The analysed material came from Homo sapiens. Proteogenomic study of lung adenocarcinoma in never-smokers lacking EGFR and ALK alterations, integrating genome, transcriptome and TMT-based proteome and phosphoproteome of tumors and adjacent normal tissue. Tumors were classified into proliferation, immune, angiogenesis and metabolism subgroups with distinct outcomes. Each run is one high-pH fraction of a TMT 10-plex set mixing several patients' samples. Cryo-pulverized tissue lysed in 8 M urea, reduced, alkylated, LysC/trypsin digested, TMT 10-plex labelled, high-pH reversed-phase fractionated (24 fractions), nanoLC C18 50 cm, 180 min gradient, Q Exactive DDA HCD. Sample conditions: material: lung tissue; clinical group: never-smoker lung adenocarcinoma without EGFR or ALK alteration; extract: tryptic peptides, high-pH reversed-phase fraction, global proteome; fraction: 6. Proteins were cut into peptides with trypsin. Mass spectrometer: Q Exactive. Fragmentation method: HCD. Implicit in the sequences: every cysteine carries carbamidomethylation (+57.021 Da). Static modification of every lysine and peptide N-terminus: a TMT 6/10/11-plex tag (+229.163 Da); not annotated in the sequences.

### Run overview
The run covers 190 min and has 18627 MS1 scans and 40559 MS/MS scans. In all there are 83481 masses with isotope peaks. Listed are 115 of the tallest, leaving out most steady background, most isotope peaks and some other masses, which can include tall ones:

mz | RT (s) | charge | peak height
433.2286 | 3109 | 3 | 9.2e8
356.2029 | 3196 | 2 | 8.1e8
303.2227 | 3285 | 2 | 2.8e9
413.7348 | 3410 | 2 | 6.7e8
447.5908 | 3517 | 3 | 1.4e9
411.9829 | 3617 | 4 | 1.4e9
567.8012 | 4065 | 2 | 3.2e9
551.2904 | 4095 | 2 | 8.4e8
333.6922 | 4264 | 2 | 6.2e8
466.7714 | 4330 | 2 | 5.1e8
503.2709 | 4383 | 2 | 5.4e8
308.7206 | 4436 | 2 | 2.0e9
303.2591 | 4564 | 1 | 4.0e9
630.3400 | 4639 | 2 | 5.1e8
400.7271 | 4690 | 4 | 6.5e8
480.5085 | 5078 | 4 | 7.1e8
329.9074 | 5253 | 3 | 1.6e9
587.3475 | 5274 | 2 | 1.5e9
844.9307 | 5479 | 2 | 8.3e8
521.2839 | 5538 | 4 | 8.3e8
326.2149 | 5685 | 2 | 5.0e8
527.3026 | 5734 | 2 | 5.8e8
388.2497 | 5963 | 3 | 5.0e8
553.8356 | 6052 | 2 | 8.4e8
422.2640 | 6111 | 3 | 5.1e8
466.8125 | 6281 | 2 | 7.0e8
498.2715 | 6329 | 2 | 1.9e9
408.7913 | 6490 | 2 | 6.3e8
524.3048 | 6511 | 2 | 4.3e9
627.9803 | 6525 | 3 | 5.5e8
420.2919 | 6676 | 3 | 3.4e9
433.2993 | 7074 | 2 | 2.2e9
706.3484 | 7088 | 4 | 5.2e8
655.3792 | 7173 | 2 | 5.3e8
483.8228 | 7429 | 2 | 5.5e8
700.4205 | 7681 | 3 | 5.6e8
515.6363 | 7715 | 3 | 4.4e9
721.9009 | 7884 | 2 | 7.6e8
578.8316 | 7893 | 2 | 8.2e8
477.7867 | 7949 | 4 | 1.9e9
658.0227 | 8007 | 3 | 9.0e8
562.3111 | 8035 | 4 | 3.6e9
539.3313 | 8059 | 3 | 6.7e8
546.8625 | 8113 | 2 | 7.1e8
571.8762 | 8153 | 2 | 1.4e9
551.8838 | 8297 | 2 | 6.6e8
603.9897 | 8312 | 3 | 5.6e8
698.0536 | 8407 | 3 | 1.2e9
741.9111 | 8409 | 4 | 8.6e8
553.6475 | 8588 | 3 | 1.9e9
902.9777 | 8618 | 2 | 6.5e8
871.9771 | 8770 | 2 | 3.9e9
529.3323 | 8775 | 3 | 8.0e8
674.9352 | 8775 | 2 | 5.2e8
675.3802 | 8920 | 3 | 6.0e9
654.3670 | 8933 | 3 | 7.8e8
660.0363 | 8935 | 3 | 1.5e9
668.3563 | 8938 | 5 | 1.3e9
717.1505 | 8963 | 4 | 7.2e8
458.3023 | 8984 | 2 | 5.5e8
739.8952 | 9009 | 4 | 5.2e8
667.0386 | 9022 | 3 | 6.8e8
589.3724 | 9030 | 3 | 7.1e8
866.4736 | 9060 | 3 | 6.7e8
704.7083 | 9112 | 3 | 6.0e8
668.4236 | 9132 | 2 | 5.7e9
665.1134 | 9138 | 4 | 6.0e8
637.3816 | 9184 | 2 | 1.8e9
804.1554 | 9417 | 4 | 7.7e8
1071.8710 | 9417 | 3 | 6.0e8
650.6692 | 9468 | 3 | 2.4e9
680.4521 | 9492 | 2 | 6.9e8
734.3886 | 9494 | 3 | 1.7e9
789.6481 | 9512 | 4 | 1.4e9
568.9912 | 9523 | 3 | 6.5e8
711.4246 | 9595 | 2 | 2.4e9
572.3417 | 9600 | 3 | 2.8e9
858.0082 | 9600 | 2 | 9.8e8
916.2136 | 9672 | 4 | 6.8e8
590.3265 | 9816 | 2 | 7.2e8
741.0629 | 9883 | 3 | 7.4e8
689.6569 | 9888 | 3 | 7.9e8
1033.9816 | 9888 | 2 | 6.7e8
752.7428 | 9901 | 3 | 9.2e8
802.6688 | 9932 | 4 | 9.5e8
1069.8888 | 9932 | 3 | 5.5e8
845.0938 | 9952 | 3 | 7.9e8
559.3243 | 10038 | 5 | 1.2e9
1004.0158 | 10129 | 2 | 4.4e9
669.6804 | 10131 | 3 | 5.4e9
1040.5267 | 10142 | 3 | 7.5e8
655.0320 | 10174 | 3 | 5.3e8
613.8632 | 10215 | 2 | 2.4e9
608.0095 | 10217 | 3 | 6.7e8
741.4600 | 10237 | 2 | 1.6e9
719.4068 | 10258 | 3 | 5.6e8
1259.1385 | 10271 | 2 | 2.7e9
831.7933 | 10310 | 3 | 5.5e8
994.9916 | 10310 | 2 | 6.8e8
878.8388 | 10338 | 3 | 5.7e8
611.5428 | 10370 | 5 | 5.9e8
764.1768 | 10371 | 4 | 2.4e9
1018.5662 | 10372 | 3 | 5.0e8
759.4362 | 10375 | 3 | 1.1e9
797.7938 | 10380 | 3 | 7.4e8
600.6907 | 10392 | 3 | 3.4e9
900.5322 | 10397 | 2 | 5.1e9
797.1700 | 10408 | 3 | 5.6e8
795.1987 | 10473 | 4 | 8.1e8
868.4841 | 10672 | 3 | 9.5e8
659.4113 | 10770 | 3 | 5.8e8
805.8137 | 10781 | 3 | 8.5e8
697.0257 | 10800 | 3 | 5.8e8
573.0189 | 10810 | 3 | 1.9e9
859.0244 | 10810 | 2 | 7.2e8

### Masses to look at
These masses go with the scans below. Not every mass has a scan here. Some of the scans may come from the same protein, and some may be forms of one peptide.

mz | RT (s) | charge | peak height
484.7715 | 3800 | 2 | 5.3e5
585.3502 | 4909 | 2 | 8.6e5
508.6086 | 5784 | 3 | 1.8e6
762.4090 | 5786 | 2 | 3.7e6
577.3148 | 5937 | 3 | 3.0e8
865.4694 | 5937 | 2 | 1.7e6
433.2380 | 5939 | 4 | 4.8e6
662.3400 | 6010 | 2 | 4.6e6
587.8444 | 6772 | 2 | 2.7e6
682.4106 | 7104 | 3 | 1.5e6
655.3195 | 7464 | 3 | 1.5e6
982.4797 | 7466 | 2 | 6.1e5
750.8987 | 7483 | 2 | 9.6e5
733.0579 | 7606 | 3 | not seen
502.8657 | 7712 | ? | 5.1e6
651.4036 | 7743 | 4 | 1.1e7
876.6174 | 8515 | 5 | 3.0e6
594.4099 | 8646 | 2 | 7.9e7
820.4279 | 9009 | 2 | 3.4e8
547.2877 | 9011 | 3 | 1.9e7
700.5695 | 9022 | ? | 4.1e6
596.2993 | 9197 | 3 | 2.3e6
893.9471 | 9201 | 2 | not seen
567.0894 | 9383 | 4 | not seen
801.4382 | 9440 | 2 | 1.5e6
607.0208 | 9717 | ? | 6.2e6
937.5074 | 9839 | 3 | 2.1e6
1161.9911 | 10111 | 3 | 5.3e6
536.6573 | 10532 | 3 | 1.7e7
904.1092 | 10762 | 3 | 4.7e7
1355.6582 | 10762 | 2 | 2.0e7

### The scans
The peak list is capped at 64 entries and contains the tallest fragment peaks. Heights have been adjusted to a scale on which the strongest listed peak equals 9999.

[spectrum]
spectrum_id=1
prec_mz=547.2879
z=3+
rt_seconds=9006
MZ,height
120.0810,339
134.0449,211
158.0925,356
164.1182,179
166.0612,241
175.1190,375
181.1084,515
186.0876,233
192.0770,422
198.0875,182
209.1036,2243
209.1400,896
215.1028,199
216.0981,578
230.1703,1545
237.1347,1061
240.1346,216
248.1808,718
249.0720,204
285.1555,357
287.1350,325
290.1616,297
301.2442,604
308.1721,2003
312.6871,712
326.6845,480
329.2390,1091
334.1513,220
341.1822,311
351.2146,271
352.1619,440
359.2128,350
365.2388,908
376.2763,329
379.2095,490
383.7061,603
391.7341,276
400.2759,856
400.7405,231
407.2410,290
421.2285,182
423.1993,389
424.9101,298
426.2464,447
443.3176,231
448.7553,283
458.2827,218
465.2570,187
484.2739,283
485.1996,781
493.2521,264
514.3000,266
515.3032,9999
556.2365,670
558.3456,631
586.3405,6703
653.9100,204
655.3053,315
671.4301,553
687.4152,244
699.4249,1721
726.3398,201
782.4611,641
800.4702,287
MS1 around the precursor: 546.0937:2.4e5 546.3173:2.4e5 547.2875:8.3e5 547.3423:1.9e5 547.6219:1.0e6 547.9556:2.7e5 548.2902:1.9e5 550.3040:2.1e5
Proposed peptide: VADALTNAVAHVDD (very high)
Protein: Hemoglobin subunit alpha (HBA1, P69905) (or a close relative)
Fragment matches:
m/z 134.0449: y1
m/z 249.0720: y2
m/z 485.1996: y4
m/z 556.2365: y5
m/z 655.3053: y6
m/z 726.3398: y7
m/z 329.2390: b1
m/z 400.2759: b2
m/z 515.3032: b3
m/z 586.3405: b4
m/z 699.4249: b5
m/z 800.4702: b6
m/z 782.4611: b6-H2O
m/z 301.2442: a1
m/z 558.3456: a4
m/z 671.4301: a5
m/z 158.0925: int(NA-CO)
m/z 181.1084: int(AH-CO)
m/z 186.0876: int(NA)
m/z 198.0875: int(TN-H2O)
m/z 209.1036: int(AH)
m/z 209.1400: int(HV-CO)
m/z 215.1028: int(VD)
m/z 216.0981: int(TN)
m/z 237.1347: int(HV)
m/z 285.1555: int(NAV)
m/z 287.1350: int(TNA)
m/z 308.1721: int(VAH)
m/z 352.1619: int(HVD)
m/z 379.2095: int(AVAH)
m/z 407.2410: int(VAHV)
m/z 423.1993: int(AHVD)
m/z 230.1703: cleaved tag

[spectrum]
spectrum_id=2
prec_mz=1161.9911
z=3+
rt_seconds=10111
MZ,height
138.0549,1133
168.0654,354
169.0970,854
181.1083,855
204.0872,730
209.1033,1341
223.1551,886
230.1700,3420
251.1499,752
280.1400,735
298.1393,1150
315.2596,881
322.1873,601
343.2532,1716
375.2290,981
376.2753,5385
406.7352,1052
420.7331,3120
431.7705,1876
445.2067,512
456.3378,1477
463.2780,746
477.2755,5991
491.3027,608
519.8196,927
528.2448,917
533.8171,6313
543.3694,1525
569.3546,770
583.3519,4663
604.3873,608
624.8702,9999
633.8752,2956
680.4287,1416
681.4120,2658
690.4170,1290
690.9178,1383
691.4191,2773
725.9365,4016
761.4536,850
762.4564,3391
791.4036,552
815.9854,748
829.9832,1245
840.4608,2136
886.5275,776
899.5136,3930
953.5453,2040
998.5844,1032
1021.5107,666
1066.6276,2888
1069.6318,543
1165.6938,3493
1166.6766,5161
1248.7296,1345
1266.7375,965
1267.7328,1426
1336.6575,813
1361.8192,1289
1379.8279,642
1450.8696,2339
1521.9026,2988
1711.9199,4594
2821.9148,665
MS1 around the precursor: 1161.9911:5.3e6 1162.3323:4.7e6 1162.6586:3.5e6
Proposed peptide: LLSHCLLVTLAAHLPAEFTPAVHASLDK with an M+1 precursor (very high)
Protein: Hemoglobin subunit alpha (HBA1, P69905) (or a close relative)
Fragment matches:
m/z 376.2753: y1
m/z 491.3027: y2
m/z 604.3873: y3
m/z 691.4191: y4
m/z 762.4564: y5
m/z 899.5136: y6
m/z 998.5844: y7
m/z 1166.6766: y9
m/z 1711.9199: y14
m/z 343.2532: b1
m/z 456.3378: b2
m/z 543.3694: b3
m/z 680.4287: b4
m/z 840.4608: b5
m/z 420.7331: b5++
m/z 953.5453: b6
m/z 477.2755: b6++
m/z 1066.6276: b7
m/z 533.8171: b7++
m/z 1165.6938: b8
m/z 583.3519: b8++
m/z 1266.7375: b9
m/z 633.8752: b9++
m/z 1379.8279: b10
m/z 690.4170: b10++
m/z 1450.8696: b11
m/z 725.9365: b11++
m/z 1521.9026: b12
m/z 761.4536: b12++
m/z 829.9832: b13++
m/z 886.5275: b14++
m/z 1248.7296: b9-H2O
m/z 624.8702: b9-H2O++
m/z 1361.8192: b10-H2O
m/z 681.4120: b10-H2O++
m/z 315.2596: a1
m/z 169.0970: int(PA)
m/z 181.1083: int(AH-CO)
m/z 209.1033: int(AH)
m/z 223.1551: int(HL-CO)
m/z 251.1499: int(HL)
m/z 280.1400: int(AAH)
m/z 298.1393: int(PAE)
m/z 322.1873: int(AHL)
m/z 445.2067: int(PAEF)
m/z 230.1700: cleaved tag
m/z 690.9178: b10++ 13C
m/z 1267.7328: b9 13C

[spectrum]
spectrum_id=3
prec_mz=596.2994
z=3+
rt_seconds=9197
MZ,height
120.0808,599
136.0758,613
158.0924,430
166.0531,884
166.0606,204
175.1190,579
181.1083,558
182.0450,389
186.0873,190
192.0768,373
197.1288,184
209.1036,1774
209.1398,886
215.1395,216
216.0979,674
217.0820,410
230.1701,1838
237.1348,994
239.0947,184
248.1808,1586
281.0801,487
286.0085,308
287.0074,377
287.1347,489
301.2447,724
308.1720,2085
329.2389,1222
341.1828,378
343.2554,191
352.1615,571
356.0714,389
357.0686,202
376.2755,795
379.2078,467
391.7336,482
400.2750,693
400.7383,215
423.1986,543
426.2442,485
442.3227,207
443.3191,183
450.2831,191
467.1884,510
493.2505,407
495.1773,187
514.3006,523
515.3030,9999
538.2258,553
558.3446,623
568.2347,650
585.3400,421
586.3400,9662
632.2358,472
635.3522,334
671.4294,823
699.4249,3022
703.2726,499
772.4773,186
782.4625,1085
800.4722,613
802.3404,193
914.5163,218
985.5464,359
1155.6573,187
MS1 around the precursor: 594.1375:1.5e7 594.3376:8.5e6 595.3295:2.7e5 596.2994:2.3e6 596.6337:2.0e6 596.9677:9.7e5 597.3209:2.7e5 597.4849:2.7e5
Against scan 1, the neutral mass is about 147.03 Da heavier. Shared peaks include that scan's b1, b2, b3, b4, b5 and b6. Shifted by that mass: scan 1's y1 to 281.0801 (y2 here), y4 to 632.2358 (y5 here), y5 to 703.2726 (y6 here), y6 to 802.3404 (y7 here).
Proposed peptide: VADALTNAVAHVDDM(+15.99) (very high)
Protein: Hemoglobin subunit alpha (HBA1, P69905) (or a close relative)
Fragment matches:
m/z 166.0531: y1
m/z 281.0801: y2
m/z 495.1773: y4
m/z 632.2358: y5
m/z 703.2726: y6
m/z 802.3404: y7
m/z 329.2389: b1
m/z 400.2750: b2
m/z 515.3030: b3
m/z 586.3400: b4
m/z 699.4249: b5
m/z 800.4722: b6
m/z 914.5163: b7
m/z 985.5464: b8
m/z 1155.6573: b10
m/z 217.0820: y2-CH4SO
m/z 568.2347: y5-CH4SO
m/z 782.4625: b6-H2O
m/z 301.2447: a1
m/z 558.3446: a4
m/z 671.4294: a5
m/z 772.4773: a6
m/z 158.0924: int(NA-CO)
m/z 181.1083: int(AH-CO)
m/z 186.0873: int(NA)
m/z 197.1288: int(LT-H2O)
m/z 209.1036: int(AH)
m/z 209.1398: int(HV-CO)
m/z 215.1395: int(LT)
m/z 216.0979: int(TN)
m/z 237.1348: int(HV)
m/z 287.1347: int(TNA)
m/z 308.1720: int(VAH)
m/z 352.1615: int(HVD)
m/z 379.2078: int(AVAH)
m/z 423.1986: int(AHVD)
m/z 467.1884: int(HVDD)
m/z 230.1701: cleaved tag

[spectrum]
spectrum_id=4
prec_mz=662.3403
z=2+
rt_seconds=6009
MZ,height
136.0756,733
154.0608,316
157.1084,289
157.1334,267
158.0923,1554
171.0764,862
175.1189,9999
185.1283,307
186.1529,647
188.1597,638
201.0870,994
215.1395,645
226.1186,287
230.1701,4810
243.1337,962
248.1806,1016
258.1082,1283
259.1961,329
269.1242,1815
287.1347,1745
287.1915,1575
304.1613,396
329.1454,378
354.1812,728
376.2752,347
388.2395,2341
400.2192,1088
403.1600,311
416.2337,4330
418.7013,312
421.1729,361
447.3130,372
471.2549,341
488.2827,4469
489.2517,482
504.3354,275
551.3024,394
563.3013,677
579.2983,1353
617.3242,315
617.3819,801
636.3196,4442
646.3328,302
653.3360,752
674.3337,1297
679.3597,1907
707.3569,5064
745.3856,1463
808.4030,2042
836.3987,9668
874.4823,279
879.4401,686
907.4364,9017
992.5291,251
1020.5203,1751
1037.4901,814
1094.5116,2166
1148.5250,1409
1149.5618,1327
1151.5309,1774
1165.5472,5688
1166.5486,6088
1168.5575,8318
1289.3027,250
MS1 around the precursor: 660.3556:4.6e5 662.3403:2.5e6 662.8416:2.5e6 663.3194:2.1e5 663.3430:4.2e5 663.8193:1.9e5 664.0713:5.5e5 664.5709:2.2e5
Proposed peptide: GEYGAEALER (very high)
Protein: Hemoglobin subunit alpha (HBA1, P69905) (or a close relative)
Fragment matches:
m/z 175.1189: y1
m/z 304.1613: y2
m/z 488.2827: y4
m/z 617.3242: y5
m/z 745.3856: y7
m/z 1037.4901: y9
m/z 287.1915: b1
m/z 416.2337: b2
m/z 579.2983: b3
m/z 636.3196: b4
m/z 707.3569: b5
m/z 836.3987: b6
m/z 907.4364: b7
m/z 1020.5203: b8
m/z 1149.5618: b9
m/z 157.1084: y1-H2O
m/z 158.0923: y1-NH3
m/z 287.1347: y2-NH3
m/z 400.2192: y3-NH3
m/z 471.2549: y4-NH3
m/z 259.1961: a1
m/z 388.2395: a2
m/z 551.3024: a3
m/z 679.3597: a5
m/z 808.4030: a6
m/z 879.4401: a7
m/z 992.5291: a8
m/z 653.3360: precursor-H2O++
m/z 157.1334: int(AL-CO)
m/z 185.1283: int(AL)
m/z 201.0870: int(AE)
m/z 215.1395: int(LE-CO)
m/z 243.1337: int(LE)
m/z 258.1082: int(GAE)
m/z 329.1454: int(GAEA)
m/z 421.1729: int(EYGA)
m/z 136.0756: immonium Y
m/z 230.1701: cleaved tag

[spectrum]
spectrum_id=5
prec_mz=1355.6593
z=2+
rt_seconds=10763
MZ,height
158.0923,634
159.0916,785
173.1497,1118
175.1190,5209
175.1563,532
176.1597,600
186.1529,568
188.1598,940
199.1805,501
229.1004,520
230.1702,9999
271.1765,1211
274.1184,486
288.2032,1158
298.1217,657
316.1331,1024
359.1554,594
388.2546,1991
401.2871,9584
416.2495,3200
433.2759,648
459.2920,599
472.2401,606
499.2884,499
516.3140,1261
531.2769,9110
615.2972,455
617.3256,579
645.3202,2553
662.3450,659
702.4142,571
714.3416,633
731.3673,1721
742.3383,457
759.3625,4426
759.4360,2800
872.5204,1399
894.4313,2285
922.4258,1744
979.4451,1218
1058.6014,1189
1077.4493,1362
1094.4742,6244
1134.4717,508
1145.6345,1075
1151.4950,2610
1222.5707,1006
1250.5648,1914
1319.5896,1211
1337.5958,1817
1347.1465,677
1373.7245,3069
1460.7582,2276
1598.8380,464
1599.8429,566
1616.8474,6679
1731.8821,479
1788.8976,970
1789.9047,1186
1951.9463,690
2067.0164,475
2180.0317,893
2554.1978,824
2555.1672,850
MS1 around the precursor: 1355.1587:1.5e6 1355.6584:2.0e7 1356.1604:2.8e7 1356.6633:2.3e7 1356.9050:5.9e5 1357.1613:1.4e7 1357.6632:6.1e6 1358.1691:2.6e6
Proposed peptide: WDNNYGDGVSPMSWIGSVDILR (very high)
Protein: Protein-glutamine gamma-glutamyltransferase 2 (TGM2, P21980)
Fragment matches:
m/z 175.1190: y1
m/z 288.2032: y2
m/z 401.2871: y3
m/z 516.3140: y4
m/z 702.4142: y6
m/z 759.4360: y7
m/z 872.5204: y8
m/z 1058.6014: y9
m/z 1145.6345: y10
m/z 1373.7245: y12
m/z 1460.7582: y13
m/z 1616.8474: y15
m/z 1731.8821: y16
m/z 1788.8976: y17
m/z 1951.9463: y18
m/z 2180.0317: y20
m/z 416.2495: b1
m/z 531.2769: b2
m/z 645.3202: b3
m/z 759.3625: b4
m/z 922.4258: b5
m/z 979.4451: b6
m/z 1094.4742: b7
m/z 1151.4950: b8
m/z 1250.5648: b9
m/z 1337.5958: b10
m/z 158.0923: y1-NH3
m/z 271.1765: y2-NH3
m/z 499.2884: y4-NH3
m/z 1598.8380: y15-H2O
m/z 742.3383: b4-NH3
m/z 1077.4493: b7-NH3
m/z 1134.4717: b8-NH3
m/z 1319.5896: b10-H2O
m/z 388.2546: a1
m/z 617.3256: a3
m/z 731.3673: a4
m/z 894.4313: a5
m/z 1222.5707: a9
m/z 1347.1465: precursor-NH3++
m/z 229.1004: int(PM)
m/z 274.1184: int(SW)
m/z 298.1217: int(SPM-H2O)
m/z 316.1331: int(SPM)
m/z 359.1554: int(DGVS)
m/z 615.2972: int(PMSWI)
m/z 159.0916: immonium W
m/z 230.1702: cleaved tag
m/z 1599.8429: y15-H2O 13C
m/z 1789.9047: y17 13C

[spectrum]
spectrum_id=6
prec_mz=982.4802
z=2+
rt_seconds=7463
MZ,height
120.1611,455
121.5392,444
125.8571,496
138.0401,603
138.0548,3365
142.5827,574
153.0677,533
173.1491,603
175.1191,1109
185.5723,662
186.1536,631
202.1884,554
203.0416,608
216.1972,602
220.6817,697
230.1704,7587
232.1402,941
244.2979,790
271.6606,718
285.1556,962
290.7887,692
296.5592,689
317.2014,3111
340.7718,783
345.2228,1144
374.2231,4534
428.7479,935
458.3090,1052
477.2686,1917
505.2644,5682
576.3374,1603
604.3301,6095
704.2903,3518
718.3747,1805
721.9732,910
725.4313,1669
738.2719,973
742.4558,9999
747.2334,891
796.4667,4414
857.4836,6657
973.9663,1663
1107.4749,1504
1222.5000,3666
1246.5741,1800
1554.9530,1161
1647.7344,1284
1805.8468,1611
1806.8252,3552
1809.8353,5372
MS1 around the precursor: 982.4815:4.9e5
Proposed peptide: SGMVNCNDDQGVLLGR (very high)
Protein: Protein-glutamine gamma-glutamyltransferase 2 (TGM2, P21980)
Fragment matches:
m/z 175.1191: y1
m/z 232.1402: y2
m/z 345.2228: y3
m/z 458.3090: y4
m/z 742.4558: y7
m/z 857.4836: y8
m/z 1246.5741: y11
m/z 317.2014: b1
m/z 374.2231: b2
m/z 505.2644: b3
m/z 604.3301: b4
m/z 718.3747: b5
m/z 1107.4749: b8
m/z 1222.5000: b9
m/z 725.4313: y7-NH3
m/z 477.2686: a3
m/z 576.3374: a4
m/z 973.9663: precursor-NH3++
m/z 285.1556: int(QGV)
m/z 230.1704: cleaved tag

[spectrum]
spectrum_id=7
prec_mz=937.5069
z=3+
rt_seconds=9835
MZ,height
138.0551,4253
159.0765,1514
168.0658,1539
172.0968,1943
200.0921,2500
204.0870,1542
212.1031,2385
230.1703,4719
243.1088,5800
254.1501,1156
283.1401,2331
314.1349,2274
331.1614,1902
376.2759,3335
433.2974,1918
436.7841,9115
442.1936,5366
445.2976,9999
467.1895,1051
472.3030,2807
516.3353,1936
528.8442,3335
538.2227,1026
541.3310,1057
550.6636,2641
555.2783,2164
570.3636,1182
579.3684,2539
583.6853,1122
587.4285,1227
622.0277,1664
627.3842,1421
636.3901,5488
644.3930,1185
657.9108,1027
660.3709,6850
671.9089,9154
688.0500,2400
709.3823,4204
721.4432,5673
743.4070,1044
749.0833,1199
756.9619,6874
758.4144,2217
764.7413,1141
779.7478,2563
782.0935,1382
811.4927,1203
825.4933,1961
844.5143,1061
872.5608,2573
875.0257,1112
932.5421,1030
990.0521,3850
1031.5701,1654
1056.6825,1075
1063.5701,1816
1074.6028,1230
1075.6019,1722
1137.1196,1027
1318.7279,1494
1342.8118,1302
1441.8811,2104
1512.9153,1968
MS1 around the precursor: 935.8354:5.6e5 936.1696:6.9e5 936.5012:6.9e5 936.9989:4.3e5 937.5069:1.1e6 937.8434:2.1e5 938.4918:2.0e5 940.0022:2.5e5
Proposed peptide: KVADALTNAVAHVDDM(+15.99)PNALSAL (very high)
Protein: Hemoglobin subunit alpha (HBA1, P69905) (or a close relative)
Fragment matches:
m/z 587.4285: b1
m/z 872.5608: b4
m/z 436.7841: b4++
m/z 472.3030: b5++
m/z 1056.6825: b6
m/z 528.8442: b6++
m/z 579.3684: b7++
m/z 636.3901: b8++
m/z 1342.8118: b9
m/z 671.9089: b9++
m/z 1441.8811: b10
m/z 721.4432: b10++
m/z 1512.9153: b11
m/z 756.9619: b11++
m/z 825.4933: b12++
m/z 875.0257: b13++
m/z 932.5421: b14++
m/z 990.0521: b15++
m/z 1063.5701: b16++
m/z 570.3636: b7-H2O++
m/z 627.3842: b8-H2O++
m/z 283.1401: int(PNA)
m/z 467.1895: int(HVDD)
m/z 230.1703: cleaved tag

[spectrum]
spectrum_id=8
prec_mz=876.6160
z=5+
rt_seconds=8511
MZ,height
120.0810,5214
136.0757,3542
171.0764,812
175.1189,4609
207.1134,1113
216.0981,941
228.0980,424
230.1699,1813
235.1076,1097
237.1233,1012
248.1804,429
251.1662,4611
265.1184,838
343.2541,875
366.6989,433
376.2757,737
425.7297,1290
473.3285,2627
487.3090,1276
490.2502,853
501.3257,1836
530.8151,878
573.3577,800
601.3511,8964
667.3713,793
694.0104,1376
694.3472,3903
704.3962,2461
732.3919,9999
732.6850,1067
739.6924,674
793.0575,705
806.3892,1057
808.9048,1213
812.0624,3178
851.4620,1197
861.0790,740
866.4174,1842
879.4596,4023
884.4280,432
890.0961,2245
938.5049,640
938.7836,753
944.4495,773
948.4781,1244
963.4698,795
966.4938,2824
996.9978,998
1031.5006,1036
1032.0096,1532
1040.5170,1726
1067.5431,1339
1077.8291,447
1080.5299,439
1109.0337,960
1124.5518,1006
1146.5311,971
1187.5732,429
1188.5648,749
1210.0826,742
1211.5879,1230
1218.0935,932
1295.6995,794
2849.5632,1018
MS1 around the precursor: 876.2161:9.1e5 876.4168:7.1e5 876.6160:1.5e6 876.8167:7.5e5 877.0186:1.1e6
Proposed peptide: LSGNMFSTGSGNTYAYGVM(+15.99)DSGYRPNLSPEEAYDLGRR with an M+1 precursor (high)
Protein: Proteasome subunit beta type-8 (PSMB8, P28062)
Fragment matches:
m/z 175.1189: y1
m/z 501.3257: y4
m/z 251.1662: y4++
m/z 425.7297: y7++
m/z 490.2502: y8++
m/z 808.9048: y14++
m/z 996.9978: y17++
m/z 1040.5170: y18++
m/z 694.0104: y18+++
m/z 343.2541: b1
m/z 487.3090: b3
m/z 601.3511: b4
m/z 732.3919: b5
m/z 879.4596: b6
m/z 966.4938: b7
m/z 1067.5431: b8
m/z 1124.5518: b9
m/z 1211.5879: b10
m/z 1187.5732: y10-H2O
m/z 1188.5648: y10-NH3
m/z 694.3472: y12-H2O++
m/z 1031.5006: y18-H2O++
m/z 1032.0096: y18-NH3++
m/z 948.4781: b7-H2O
m/z 573.3577: a4
m/z 704.3962: a5
m/z 851.4620: a6
m/z 207.1134: int(FS-CO)
m/z 216.0981: int(NT)
m/z 235.1076: int(FS)
m/z 237.1233: int(TY-CO)
m/z 265.1184: int(TY)
m/z 120.0810: immonium F
m/z 136.0757: immonium Y
m/z 230.1699: cleaved tag

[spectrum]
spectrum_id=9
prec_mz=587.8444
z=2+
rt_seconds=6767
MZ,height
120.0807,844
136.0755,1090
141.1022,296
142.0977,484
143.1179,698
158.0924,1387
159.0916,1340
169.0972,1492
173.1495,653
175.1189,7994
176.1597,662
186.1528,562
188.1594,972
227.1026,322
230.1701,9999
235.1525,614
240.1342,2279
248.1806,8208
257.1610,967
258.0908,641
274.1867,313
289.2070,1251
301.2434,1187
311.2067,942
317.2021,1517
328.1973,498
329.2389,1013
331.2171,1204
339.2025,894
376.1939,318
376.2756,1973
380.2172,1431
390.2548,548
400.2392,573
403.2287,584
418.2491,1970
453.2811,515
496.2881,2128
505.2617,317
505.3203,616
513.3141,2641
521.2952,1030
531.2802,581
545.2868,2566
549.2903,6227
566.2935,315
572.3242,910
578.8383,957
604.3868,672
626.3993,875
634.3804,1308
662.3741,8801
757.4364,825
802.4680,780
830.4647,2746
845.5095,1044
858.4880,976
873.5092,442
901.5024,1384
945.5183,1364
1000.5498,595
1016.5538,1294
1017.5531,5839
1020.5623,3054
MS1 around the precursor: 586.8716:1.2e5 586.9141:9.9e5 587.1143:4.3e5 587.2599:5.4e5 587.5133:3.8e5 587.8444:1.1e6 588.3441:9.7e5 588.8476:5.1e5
Proposed peptide: STMLPAAVR (very high)
Protein: Protein transport protein Sec24D (SEC24D, O94855)
Fragment matches:
m/z 175.1189: y1
m/z 274.1867: y2
m/z 513.3141: y5
m/z 257.1610: y5++
m/z 626.3993: y6
m/z 757.4364: y7
m/z 858.4880: y8
m/z 317.2021: b1
m/z 418.2491: b2
m/z 549.2903: b3
m/z 662.3741: b4
m/z 830.4647: b6
m/z 901.5024: b7
m/z 158.0924: y1-NH3
m/z 328.1973: y3-NH3
m/z 496.2881: y5-NH3
m/z 400.2392: b2-H2O
m/z 531.2802: b3-H2O
m/z 289.2070: a1
m/z 390.2548: a2
m/z 521.2952: a3
m/z 634.3804: a4
m/z 802.4680: a6
m/z 873.5092: a7
m/z 578.8383: precursor-H2O++
m/z 141.1022: int(PA-CO)
m/z 169.0972: int(PA)
m/z 240.1342: int(PAA)
m/z 339.2025: int(PAAV)
m/z 230.1701: cleaved tag

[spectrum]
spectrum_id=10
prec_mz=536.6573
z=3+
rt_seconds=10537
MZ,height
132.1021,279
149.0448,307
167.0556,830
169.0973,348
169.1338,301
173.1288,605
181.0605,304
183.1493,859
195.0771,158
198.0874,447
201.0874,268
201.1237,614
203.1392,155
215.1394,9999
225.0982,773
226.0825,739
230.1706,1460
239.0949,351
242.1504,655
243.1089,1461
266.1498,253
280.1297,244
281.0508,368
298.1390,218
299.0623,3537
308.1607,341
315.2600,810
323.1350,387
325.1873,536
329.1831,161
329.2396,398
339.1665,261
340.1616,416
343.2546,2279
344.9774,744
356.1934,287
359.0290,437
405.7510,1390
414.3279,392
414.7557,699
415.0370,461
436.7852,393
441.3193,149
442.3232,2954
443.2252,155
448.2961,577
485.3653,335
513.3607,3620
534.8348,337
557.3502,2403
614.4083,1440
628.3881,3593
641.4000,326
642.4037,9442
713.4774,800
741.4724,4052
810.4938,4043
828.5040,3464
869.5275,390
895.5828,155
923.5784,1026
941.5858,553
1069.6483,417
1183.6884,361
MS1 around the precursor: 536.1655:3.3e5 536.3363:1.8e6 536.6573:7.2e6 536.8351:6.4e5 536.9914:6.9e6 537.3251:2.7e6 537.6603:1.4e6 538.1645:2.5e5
Proposed peptide: LVAEVSLQNPLPV (very high)
Protein: Protein-glutamine gamma-glutamyltransferase 2 (TGM2, P21980)
Fragment matches:
m/z 215.1394: y2
m/z 343.2546: b1
m/z 442.3232: b2
m/z 513.3607: b3
m/z 642.4037: b4
m/z 741.4724: b5
m/z 828.5040: b6
m/z 941.5858: b7
m/z 1069.6483: b8
m/z 1183.6884: b9
m/z 810.4938: b6-H2O
m/z 923.5784: b7-H2O
m/z 315.2600: a1
m/z 414.3279: a2
m/z 485.3653: a3
m/z 614.4083: a4
m/z 713.4774: a5
m/z 173.1288: int(SL-CO)
m/z 201.0874: int(AE)
m/z 201.1237: int(SL)
m/z 242.1504: int(LQ)
m/z 243.1089: int(QN)
m/z 325.1873: int(NPL)
m/z 329.1831: int(SLQ)
m/z 340.1616: int(QNP)
m/z 356.1934: int(LQN)
m/z 443.2252: int(SLQN)
m/z 230.1706: cleaved tag

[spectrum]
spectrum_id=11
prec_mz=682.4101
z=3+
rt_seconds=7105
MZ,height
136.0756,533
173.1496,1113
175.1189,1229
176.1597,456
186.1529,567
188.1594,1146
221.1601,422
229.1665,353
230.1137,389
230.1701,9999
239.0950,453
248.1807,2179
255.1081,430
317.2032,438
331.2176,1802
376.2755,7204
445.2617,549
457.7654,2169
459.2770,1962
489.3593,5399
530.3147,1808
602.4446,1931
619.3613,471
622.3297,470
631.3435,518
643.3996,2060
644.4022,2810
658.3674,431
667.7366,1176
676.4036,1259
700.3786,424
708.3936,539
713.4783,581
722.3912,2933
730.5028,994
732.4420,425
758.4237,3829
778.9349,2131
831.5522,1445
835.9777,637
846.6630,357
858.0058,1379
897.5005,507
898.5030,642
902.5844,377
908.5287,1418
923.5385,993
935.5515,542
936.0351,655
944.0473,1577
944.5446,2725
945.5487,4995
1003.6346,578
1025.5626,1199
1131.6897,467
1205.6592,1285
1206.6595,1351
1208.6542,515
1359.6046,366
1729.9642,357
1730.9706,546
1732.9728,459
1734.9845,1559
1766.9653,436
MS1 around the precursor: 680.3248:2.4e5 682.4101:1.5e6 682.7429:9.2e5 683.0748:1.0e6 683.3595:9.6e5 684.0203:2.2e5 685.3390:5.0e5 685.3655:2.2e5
Proposed peptide: no confident match

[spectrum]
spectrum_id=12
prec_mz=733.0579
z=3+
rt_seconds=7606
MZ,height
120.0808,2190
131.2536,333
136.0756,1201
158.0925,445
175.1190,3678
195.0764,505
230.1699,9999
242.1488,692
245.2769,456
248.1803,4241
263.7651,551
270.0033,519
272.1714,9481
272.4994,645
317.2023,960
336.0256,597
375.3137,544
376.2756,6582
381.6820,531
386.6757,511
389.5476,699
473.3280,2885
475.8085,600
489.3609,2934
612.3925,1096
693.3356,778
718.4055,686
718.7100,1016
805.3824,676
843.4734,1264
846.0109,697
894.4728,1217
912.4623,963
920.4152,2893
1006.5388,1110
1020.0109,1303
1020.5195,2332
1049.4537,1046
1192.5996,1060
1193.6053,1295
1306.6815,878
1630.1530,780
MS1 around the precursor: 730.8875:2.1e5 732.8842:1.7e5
Proposed peptide: no reliable match

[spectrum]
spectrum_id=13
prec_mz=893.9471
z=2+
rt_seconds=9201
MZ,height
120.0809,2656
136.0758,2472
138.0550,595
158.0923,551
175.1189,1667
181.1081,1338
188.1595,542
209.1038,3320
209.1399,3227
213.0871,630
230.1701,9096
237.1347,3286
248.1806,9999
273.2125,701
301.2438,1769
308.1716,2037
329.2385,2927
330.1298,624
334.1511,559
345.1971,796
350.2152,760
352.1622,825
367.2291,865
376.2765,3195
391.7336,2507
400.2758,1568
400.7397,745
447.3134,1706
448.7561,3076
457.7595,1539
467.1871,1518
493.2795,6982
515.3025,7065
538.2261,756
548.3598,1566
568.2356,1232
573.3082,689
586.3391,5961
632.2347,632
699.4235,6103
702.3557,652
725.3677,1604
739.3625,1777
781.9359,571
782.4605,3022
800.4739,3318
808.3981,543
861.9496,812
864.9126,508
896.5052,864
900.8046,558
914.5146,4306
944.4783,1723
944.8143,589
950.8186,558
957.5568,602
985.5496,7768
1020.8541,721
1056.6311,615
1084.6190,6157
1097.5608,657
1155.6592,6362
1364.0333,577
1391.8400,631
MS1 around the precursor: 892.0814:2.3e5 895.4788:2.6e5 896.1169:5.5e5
The same neutral mass as scan 3, at another charge and at about the same time. The peaks in common include that scan's b3, b4, b5, b6, b7, b8, b10 and y5.
Proposed peptide: VADALTNAVAHVDDM(+15.99) (high); VADALTNAVAH(+15.99)VDDM (very low)
The peaks do not settle the modification site.
Protein: Hemoglobin subunit alpha (HBA1, P69905) (or a close relative)
Fragment matches, assuming the first:
m/z 632.2347: y5
m/z 329.2385: b1
m/z 400.2758: b2
m/z 515.3025: b3
m/z 586.3391: b4
m/z 699.4235: b5
m/z 800.4739: b6
m/z 914.5146: b7
m/z 985.5496: b8
m/z 1084.6190: b9
m/z 1155.6592: b10
m/z 568.2356: y5-CH4SO
m/z 782.4605: b6-H2O
m/z 896.5052: b7-H2O
m/z 301.2438: a1
m/z 957.5568: a8
m/z 1056.6311: a9
m/z 861.9496: precursor-CH4SO++
m/z 181.1081: int(AH-CO)
m/z 209.1038: int(AH)
m/z 209.1399: int(HV-CO)
m/z 237.1347: int(HV)
m/z 308.1716: int(VAH)
m/z 330.1298: int(VDD)
m/z 352.1622: int(HVD)
m/z 467.1871: int(HVDD)
m/z 230.1701: cleaved tag

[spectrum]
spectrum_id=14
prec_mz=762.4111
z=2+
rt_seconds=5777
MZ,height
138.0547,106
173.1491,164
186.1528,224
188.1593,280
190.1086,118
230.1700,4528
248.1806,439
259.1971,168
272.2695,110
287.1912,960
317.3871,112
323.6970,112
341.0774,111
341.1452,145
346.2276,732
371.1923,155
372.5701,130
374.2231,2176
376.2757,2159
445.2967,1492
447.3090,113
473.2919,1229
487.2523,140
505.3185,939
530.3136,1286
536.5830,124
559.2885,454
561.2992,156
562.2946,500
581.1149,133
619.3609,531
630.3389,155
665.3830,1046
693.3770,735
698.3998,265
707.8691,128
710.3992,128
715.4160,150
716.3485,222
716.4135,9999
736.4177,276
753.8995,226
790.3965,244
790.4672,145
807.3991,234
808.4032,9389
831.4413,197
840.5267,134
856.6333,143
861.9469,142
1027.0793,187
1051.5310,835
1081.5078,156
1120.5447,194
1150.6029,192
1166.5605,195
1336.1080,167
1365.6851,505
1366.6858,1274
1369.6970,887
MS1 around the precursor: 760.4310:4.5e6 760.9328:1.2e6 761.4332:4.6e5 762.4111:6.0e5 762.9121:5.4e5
Proposed peptide: GSVGYDPNEK (very high)
Protein: Propionyl-CoA carboxylase alpha chain, mitochondrial (PCCA, P05165)
Fragment matches:
m/z 376.2757: y1
m/z 505.3185: y2
m/z 619.3609: y3
m/z 716.4135: y4
m/z 831.4413: y5
m/z 1051.5310: y7
m/z 1150.6029: y8
m/z 287.1912: b1
m/z 374.2231: b2
m/z 473.2919: b3
m/z 530.3136: b4
m/z 693.3770: b5
m/z 808.4032: b6
m/z 698.3998: y4-H2O
m/z 790.3965: b6-H2O
m/z 259.1971: a1
m/z 346.2276: a2
m/z 445.2967: a3
m/z 665.3830: a5
m/z 753.8995: precursor-NH3++
m/z 341.1452: int(PNE)
m/z 230.1700: cleaved tag

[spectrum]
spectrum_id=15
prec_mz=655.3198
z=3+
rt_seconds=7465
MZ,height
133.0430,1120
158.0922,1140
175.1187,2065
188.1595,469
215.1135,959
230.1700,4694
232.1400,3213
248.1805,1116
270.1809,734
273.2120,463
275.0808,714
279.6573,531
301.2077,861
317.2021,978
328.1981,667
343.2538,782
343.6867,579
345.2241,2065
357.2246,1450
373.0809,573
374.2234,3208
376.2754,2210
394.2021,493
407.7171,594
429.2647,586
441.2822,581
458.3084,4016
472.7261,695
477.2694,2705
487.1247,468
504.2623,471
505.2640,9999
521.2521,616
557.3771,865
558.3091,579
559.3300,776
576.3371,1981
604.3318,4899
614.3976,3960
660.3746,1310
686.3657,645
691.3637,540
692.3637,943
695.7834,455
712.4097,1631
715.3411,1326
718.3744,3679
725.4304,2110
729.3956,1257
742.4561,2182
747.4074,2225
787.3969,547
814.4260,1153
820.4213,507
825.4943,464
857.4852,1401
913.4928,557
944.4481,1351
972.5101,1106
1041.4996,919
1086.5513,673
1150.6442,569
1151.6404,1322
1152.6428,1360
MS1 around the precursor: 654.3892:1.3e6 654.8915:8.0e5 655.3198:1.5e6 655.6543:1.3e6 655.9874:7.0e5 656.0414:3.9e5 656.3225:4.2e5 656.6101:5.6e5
Same neutral mass as scan 6, at another charge and at about the same time. The peaks in common include that scan's b4, b5, y1, y2, y3, y4, y7 and y8.
Proposed peptide: SGMVNCNDDQGVLLGR (very high)
Protein: Protein-glutamine gamma-glutamyltransferase 2 (TGM2, P21980)
Fragment matches:
m/z 175.1187: y1
m/z 232.1400: y2
m/z 345.2241: y3
m/z 458.3084: y4
m/z 557.3771: y5
m/z 614.3976: y6
m/z 742.4561: y7
m/z 857.4852: y8
m/z 972.5101: y9
m/z 1086.5513: y10
m/z 317.2021: b1
m/z 374.2234: b2
m/z 505.2640: b3
m/z 604.3318: b4
m/z 718.3744: b5
m/z 158.0922: y1-NH3
m/z 215.1135: y2-NH3
m/z 328.1981: y3-NH3
m/z 441.2822: y4-NH3
m/z 725.4304: y7-NH3
m/z 477.2694: a3
m/z 576.3371: a4
m/z 270.1809: int(GVL)
m/z 275.0808: int(NC)
m/z 133.0430: immonium C(cam)
m/z 230.1700: cleaved tag

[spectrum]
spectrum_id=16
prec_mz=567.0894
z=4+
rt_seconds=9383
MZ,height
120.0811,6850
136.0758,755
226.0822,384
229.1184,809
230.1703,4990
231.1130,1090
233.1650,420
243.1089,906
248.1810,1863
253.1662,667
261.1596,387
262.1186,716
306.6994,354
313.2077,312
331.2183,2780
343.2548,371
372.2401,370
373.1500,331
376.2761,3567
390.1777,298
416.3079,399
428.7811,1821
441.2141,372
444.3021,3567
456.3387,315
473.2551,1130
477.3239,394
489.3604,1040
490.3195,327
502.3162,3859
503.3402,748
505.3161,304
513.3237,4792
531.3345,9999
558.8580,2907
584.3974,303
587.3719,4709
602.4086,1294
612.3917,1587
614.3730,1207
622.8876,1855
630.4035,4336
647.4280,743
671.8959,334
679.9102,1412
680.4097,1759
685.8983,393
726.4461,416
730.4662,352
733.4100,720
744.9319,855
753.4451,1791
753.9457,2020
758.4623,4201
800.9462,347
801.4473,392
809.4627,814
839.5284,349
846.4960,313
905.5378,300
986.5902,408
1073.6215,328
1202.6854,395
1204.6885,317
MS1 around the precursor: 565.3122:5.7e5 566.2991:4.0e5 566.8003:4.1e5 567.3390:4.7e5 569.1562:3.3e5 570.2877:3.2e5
Proposed peptide: TISVQFNQLFLRPNK with an M+2 precursor (very high)
Protein: Integrator complex subunit 8 (INTS8, Q75QN2)
Fragment matches:
m/z 376.2761: y1
m/z 490.3195: y2
m/z 587.3719: y3
m/z 372.2401: y4++
m/z 428.7811: y5++
m/z 502.3162: y6++
m/z 558.8580: y7++
m/z 622.8876: y8++
m/z 679.9102: y9++
m/z 753.4451: y10++
m/z 331.2183: b1
m/z 444.3021: b2
m/z 531.3345: b3
m/z 630.4035: b4
m/z 758.4623: b5
m/z 905.5378: b6
m/z 726.4461: y4-NH3
m/z 839.5284: y5-NH3
m/z 986.5902: y6-NH3
m/z 614.3730: y8-NH3++
m/z 744.9319: y10-NH3++
m/z 513.3237: b3-H2O
m/z 612.3917: b4-H2O
m/z 416.3079: a2
m/z 503.3402: a3
m/z 602.4086: a4
m/z 730.4662: a5
m/z 233.1650: int(LF-CO)
m/z 243.1089: int(NQ)
m/z 261.1596: int(LF)
m/z 262.1186: int(FN)
m/z 390.1777: int(QFN)
m/z 120.0811: immonium F
m/z 230.1703: cleaved tag
m/z 680.4097: y9++ 13C
m/z 753.9457: y10++ 13C

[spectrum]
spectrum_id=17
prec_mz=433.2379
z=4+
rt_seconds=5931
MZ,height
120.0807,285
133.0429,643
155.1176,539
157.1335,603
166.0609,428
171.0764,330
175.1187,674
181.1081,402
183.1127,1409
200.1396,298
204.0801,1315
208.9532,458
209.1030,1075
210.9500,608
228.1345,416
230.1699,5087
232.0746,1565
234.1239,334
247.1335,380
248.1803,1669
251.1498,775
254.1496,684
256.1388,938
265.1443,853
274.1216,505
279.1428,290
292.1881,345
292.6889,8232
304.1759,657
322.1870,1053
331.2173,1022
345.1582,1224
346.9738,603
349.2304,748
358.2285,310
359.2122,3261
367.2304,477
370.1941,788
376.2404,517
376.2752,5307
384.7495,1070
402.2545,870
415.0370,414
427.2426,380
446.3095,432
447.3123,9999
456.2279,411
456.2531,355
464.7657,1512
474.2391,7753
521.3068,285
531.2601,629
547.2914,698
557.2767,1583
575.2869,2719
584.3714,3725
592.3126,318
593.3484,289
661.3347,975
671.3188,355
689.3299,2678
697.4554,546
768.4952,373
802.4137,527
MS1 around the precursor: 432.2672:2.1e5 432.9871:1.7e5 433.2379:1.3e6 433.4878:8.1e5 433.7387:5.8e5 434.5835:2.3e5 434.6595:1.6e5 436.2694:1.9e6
Proposed peptide: EDTNLCAIHAK (very high)
Protein: Histone H3.1 (H3C1, P68431) (or a close relative)
Fragment matches:
m/z 376.2752: y1
m/z 447.3123: y2
m/z 584.3714: y3
m/z 292.6889: y3++
m/z 697.4554: y4
m/z 349.2304: y4++
m/z 768.4952: y5
m/z 384.7495: y5++
m/z 464.7657: y6++
m/z 521.3068: y7++
m/z 359.2122: b1
m/z 474.2391: b2
m/z 575.2869: b3
m/z 689.3299: b4
m/z 802.4137: b5
m/z 376.2404: y5-NH3++
m/z 456.2531: y6-NH3++
m/z 456.2279: b2-H2O
m/z 557.2767: b3-H2O
m/z 671.3188: b4-H2O
m/z 331.2173: a1
m/z 547.2914: a3
m/z 661.3347: a4
m/z 181.1081: int(HA-CO)
m/z 200.1396: int(NL-CO)
m/z 204.0801: int(CA-CO)
m/z 209.1030: int(HA)
m/z 228.1345: int(NL)
m/z 232.0746: int(CA)
m/z 251.1498: int(IH)
m/z 274.1216: int(LC)
m/z 322.1870: int(AIH)
m/z 345.1582: int(LCA)
m/z 133.0429: immonium C(cam)
m/z 230.1699: cleaved tag

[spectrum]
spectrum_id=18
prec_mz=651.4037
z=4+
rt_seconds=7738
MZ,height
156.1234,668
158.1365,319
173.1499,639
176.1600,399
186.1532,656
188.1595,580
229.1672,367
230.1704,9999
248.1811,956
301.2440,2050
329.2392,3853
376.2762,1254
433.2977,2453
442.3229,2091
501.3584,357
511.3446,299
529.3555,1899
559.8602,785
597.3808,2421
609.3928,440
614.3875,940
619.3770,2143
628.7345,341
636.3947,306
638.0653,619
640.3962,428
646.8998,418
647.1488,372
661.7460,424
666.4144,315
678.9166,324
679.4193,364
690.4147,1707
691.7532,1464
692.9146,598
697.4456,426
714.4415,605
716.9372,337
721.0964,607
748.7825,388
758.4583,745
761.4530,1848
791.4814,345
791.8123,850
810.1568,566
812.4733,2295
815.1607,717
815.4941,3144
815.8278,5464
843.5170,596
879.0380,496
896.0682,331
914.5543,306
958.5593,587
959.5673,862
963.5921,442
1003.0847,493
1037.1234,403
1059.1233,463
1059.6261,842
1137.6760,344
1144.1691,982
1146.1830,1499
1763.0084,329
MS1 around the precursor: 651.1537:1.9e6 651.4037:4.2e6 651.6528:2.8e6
Proposed peptide: VLSPADKTNVKAAWGK with an M+1 precursor (very high)
Protein: Hemoglobin subunit alpha (HBA1, P69905) (or a close relative)
Fragment matches:
m/z 376.2762: y1
m/z 433.2977: y2
m/z 619.3770: y3
m/z 690.4147: y4
m/z 761.4530: y5
m/z 559.8602: y6++
m/z 609.3928: y7++
m/z 666.4144: y8++
m/z 716.9372: y9++
m/z 597.3808: y10+++
m/z 1037.1234: y13++
m/z 691.7532: y13+++
m/z 758.4583: y15+++
m/z 329.2392: b1
m/z 442.3229: b2
m/z 529.3555: b3
m/z 697.4456: b5
m/z 812.4733: b6
m/z 692.9146: b9++
m/z 614.3875: b11+++
m/z 638.0653: b12+++
m/z 661.7460: b13+++
m/z 511.3446: b3-H2O
m/z 301.2440: a1
m/z 501.3584: a3
m/z 646.8998: precursor-NH3++++
m/z 230.1704: cleaved tag
m/z 647.1488: precursor-NH3++++ 13C

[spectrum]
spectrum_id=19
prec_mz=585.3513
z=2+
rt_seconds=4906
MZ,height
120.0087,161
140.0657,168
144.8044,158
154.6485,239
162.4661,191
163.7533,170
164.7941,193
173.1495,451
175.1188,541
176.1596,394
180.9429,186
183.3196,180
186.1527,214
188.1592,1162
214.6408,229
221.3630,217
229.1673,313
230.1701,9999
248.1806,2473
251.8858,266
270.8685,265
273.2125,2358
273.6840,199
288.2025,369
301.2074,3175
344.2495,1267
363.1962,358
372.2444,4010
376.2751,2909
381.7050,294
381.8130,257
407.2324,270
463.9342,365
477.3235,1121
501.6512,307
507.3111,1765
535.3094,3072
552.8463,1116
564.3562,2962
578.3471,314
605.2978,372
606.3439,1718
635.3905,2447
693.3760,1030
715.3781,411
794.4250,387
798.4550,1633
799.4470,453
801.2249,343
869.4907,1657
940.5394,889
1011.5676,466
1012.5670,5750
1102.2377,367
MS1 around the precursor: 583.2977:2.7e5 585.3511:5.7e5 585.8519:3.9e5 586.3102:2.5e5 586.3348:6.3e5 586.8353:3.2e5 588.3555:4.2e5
Proposed peptide: AAYASTK (very high)
Protein: Perilipin-3 (PLIN3, O60664)
Fragment matches:
m/z 376.2751: y1
m/z 477.3235: y2
m/z 564.3562: y3
m/z 635.3905: y4
m/z 798.4550: y5
m/z 869.4907: y6
m/z 301.2074: b1
m/z 372.2444: b2
m/z 535.3094: b3
m/z 606.3439: b4
m/z 693.3760: b5
m/z 794.4250: b6
m/z 273.2125: a1
m/z 344.2495: a2
m/z 507.3111: a3
m/z 578.3471: a4
m/z 230.1701: cleaved tag

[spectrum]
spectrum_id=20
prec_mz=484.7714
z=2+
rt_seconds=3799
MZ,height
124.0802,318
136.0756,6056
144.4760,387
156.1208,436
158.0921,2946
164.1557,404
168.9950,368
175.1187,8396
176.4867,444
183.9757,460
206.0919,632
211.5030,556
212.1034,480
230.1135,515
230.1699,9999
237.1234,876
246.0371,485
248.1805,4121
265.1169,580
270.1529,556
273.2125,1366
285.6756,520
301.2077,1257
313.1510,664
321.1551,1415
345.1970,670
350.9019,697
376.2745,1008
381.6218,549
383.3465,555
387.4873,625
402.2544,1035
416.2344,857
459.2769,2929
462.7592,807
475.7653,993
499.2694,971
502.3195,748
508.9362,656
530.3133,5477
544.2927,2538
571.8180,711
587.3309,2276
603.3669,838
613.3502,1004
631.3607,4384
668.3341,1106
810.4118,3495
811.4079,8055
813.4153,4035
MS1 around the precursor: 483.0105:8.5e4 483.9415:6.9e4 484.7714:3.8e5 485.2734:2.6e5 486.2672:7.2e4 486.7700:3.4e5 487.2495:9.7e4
Proposed peptide: ATGATYR (high)
Protein: ATP-binding cassette sub-family C member 10 (ABCC10, Q5T3U5)
Fragment matches:
m/z 175.1187: y1
m/z 668.3341: y6
m/z 301.2077: b1
m/z 402.2544: b2
m/z 459.2769: b3
m/z 530.3133: b4
m/z 631.3607: b5
m/z 158.0921: y1-NH3
m/z 321.1551: y2-NH3
m/z 613.3502: b5-H2O
m/z 273.2125: a1
m/z 502.3195: a4
m/z 603.3669: a5
m/z 475.7653: precursor-H2O++
m/z 212.1034: int(TGA-H2O)
m/z 230.1135: int(TGA)
m/z 237.1234: int(TY-CO)
m/z 265.1169: int(TY)
m/z 136.0756: immonium Y
m/z 230.1699: cleaved tag

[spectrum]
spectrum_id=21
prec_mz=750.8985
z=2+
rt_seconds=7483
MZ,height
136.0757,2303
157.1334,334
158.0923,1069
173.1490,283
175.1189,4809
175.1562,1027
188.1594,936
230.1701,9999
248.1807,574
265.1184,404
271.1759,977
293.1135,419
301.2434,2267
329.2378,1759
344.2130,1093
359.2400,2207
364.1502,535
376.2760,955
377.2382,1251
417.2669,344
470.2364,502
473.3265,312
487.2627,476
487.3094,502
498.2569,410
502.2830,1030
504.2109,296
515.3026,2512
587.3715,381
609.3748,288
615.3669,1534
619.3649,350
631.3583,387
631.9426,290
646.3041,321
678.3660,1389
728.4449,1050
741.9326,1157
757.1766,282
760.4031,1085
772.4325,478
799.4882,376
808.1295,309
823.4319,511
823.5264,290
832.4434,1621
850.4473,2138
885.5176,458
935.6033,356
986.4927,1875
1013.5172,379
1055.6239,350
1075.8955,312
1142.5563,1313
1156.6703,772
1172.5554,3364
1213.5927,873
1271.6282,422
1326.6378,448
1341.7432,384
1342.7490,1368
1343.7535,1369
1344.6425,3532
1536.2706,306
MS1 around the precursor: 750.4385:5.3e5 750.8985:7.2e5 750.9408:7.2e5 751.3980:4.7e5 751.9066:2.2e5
Proposed peptide: VGEYATYEAIR (very high)
Protein: Matrix metalloproteinase-14 (MMP14, P50281)
Fragment matches:
m/z 175.1189: y1
m/z 359.2400: y3
m/z 823.4319: y7
m/z 986.4927: y8
m/z 1172.5554: y10
m/z 329.2378: b1
m/z 515.3026: b3
m/z 678.3660: b4
m/z 850.4473: b6
m/z 1013.5172: b7
m/z 1142.5563: b8
m/z 1213.5927: b9
m/z 158.0923: y1-NH3
m/z 271.1759: y2-NH3
m/z 832.4434: b6-H2O
m/z 301.2434: a1
m/z 487.3094: a3
m/z 265.1184: int(TY)
m/z 293.1135: int(EY)
m/z 364.1502: int(EYA)
m/z 136.0757: immonium Y
m/z 230.1701: cleaved tag

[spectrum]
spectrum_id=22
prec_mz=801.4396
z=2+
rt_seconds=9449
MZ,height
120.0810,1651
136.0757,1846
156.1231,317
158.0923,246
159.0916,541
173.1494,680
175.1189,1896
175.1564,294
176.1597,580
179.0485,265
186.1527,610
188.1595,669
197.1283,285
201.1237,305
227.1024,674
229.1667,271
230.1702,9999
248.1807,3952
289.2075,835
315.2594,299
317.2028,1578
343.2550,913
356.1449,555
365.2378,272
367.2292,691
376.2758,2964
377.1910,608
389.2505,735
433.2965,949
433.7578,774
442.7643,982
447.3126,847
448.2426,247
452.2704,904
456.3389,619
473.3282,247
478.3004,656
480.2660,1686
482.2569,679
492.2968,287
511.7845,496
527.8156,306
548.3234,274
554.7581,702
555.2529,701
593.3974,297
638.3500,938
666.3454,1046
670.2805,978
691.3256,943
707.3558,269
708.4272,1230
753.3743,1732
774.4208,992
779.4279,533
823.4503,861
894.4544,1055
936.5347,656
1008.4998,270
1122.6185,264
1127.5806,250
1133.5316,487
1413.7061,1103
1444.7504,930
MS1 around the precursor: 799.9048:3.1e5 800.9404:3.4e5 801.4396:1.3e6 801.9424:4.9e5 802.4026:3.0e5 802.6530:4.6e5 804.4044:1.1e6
Proposed peptide: SYWLDNFAK (very high)
Protein: Mitochondrial adenyl nucleotide antiporter SLC25A24 (SLC25A24, Q6NUK1)
Fragment matches:
m/z 376.2758: y1
m/z 447.3126: y2
m/z 708.4272: y4
m/z 823.4503: y5
m/z 936.5347: y6
m/z 1122.6185: y7
m/z 317.2028: b1
m/z 480.2660: b2
m/z 666.3454: b3
m/z 779.4279: b4
m/z 894.4544: b5
m/z 1008.4998: b6
m/z 289.2075: a1
m/z 452.2704: a2
m/z 638.3500: a3
m/z 120.0810: immonium F
m/z 136.0757: immonium Y
m/z 159.0916: immonium W
m/z 230.1702: cleaved tag

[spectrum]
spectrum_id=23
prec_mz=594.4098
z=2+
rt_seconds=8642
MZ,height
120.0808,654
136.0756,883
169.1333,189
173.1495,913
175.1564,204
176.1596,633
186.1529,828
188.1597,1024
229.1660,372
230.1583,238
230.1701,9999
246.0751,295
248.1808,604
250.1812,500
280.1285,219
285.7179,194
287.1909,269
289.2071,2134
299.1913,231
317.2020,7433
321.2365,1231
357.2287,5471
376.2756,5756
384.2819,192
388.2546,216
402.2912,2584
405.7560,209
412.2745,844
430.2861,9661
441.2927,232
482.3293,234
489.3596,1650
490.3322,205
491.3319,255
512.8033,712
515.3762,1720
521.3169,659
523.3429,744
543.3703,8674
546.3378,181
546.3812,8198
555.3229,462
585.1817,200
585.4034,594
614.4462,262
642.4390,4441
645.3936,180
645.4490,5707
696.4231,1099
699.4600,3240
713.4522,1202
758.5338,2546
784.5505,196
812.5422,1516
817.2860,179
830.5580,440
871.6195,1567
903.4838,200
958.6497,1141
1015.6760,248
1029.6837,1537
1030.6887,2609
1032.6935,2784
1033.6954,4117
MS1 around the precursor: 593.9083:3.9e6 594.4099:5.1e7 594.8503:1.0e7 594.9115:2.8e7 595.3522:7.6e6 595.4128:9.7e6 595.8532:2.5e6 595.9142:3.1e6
Proposed peptide: SLIVGLK (very high)
Protein: Protein-glutamine gamma-glutamyltransferase 2 (TGM2, P21980)
Fragment matches:
m/z 376.2756: y1
m/z 489.3596: y2
m/z 546.3812: y3
m/z 645.4490: y4
m/z 758.5338: y5
m/z 871.6195: y6
m/z 317.2020: b1
m/z 430.2861: b2
m/z 543.3703: b3
m/z 642.4390: b4
m/z 699.4600: b5
m/z 812.5422: b6
m/z 412.2745: b2-H2O
m/z 289.2071: a1
m/z 402.2912: a2
m/z 515.3762: a3
m/z 614.4462: a4
m/z 784.5505: a6
m/z 585.4034: precursor-H2O++
m/z 230.1701: cleaved tag

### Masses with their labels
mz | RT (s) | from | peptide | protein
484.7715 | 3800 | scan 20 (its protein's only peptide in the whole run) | ATGATYR | ABCC10 (rests on one peptide)
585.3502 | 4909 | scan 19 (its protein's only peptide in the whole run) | AAYASTK | PLIN3 (rests on one peptide)
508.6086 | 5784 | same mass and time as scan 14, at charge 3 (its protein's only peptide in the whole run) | GSVGYDPNEK | PCCA (rests on one peptide)
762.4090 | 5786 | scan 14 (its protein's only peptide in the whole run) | GSVGYDPNEK | PCCA (rests on one peptide)
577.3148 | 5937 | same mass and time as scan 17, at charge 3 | EDTNLCAIHAK | H3C1 (or a close relative)
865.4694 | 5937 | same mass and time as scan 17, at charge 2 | EDTNLCAIHAK | H3C1 (or a close relative)
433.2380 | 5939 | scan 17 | EDTNLCAIHAK | H3C1 (or a close relative)
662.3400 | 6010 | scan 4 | GEYGAEALER | HBA1 (or a close relative)
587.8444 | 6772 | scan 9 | STMLPAAVR | SEC24D
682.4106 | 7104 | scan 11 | unassigned | -
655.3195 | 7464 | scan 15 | SGMVNCNDDQGVLLGR | TGM2
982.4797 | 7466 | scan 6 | SGMVNCNDDQGVLLGR | TGM2
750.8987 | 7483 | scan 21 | VGEYATYEAIR | MMP14
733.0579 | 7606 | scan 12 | unassigned | -
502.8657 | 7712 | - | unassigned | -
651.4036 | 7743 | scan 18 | VLSPADKTNVKAAWGK with an M+1 precursor | HBA1 (or a close relative)
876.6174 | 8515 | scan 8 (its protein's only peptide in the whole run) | LSGNMFSTGSGNTYAYGVM(+15.99)DSGYRPNLSPEEAYDLGRR with an M+1 precursor | PSMB8 (rests on one peptide)
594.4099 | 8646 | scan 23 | SLIVGLK | TGM2
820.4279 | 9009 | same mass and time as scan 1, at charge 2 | VADALTNAVAHVDD | HBA1 (or a close relative)
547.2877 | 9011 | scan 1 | VADALTNAVAHVDD | HBA1 (or a close relative)
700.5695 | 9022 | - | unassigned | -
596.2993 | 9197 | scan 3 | VADALTNAVAHVDDM(+15.99) | HBA1 (or a close relative)
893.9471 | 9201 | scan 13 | VADALTNAVAHVDDM(+15.99) (site uncertain) | HBA1 (or a close relative)
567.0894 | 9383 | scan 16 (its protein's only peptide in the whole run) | TISVQFNQLFLRPNK with an M+2 precursor | INTS8 (rests on one peptide)
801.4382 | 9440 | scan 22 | SYWLDNFAK | SLC25A24
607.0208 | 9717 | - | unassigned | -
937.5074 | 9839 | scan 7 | KVADALTNAVAHVDDM(+15.99)PNALSAL | HBA1 (or a close relative)
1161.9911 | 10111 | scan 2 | LLSHCLLVTLAAHLPAEFTPAVHASLDK with an M+1 precursor | HBA1 (or a close relative)
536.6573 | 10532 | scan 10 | LVAEVSLQNPLPV | TGM2
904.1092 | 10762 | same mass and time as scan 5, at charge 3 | WDNNYGDGVSPMSWIGSVDILR | TGM2
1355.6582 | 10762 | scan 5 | WDNNYGDGVSPMSWIGSVDILR | TGM2

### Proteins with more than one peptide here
- Scans 1, 2, 3, 4, 7, 13 and 18: 6 peptides of Hemoglobin subunit alpha (HBA1, P69905). These scans cover residues 2-17, 23-32, 62-84 and 101-128 of its 142 residues.
- Scans 5, 6, 10, 15 and 23: 4 peptides of Protein-glutamine gamma-glutamyltransferase 2 (TGM2, P21980). These scans cover residues 225-262, 419-425 and 603-615 of its 687 residues.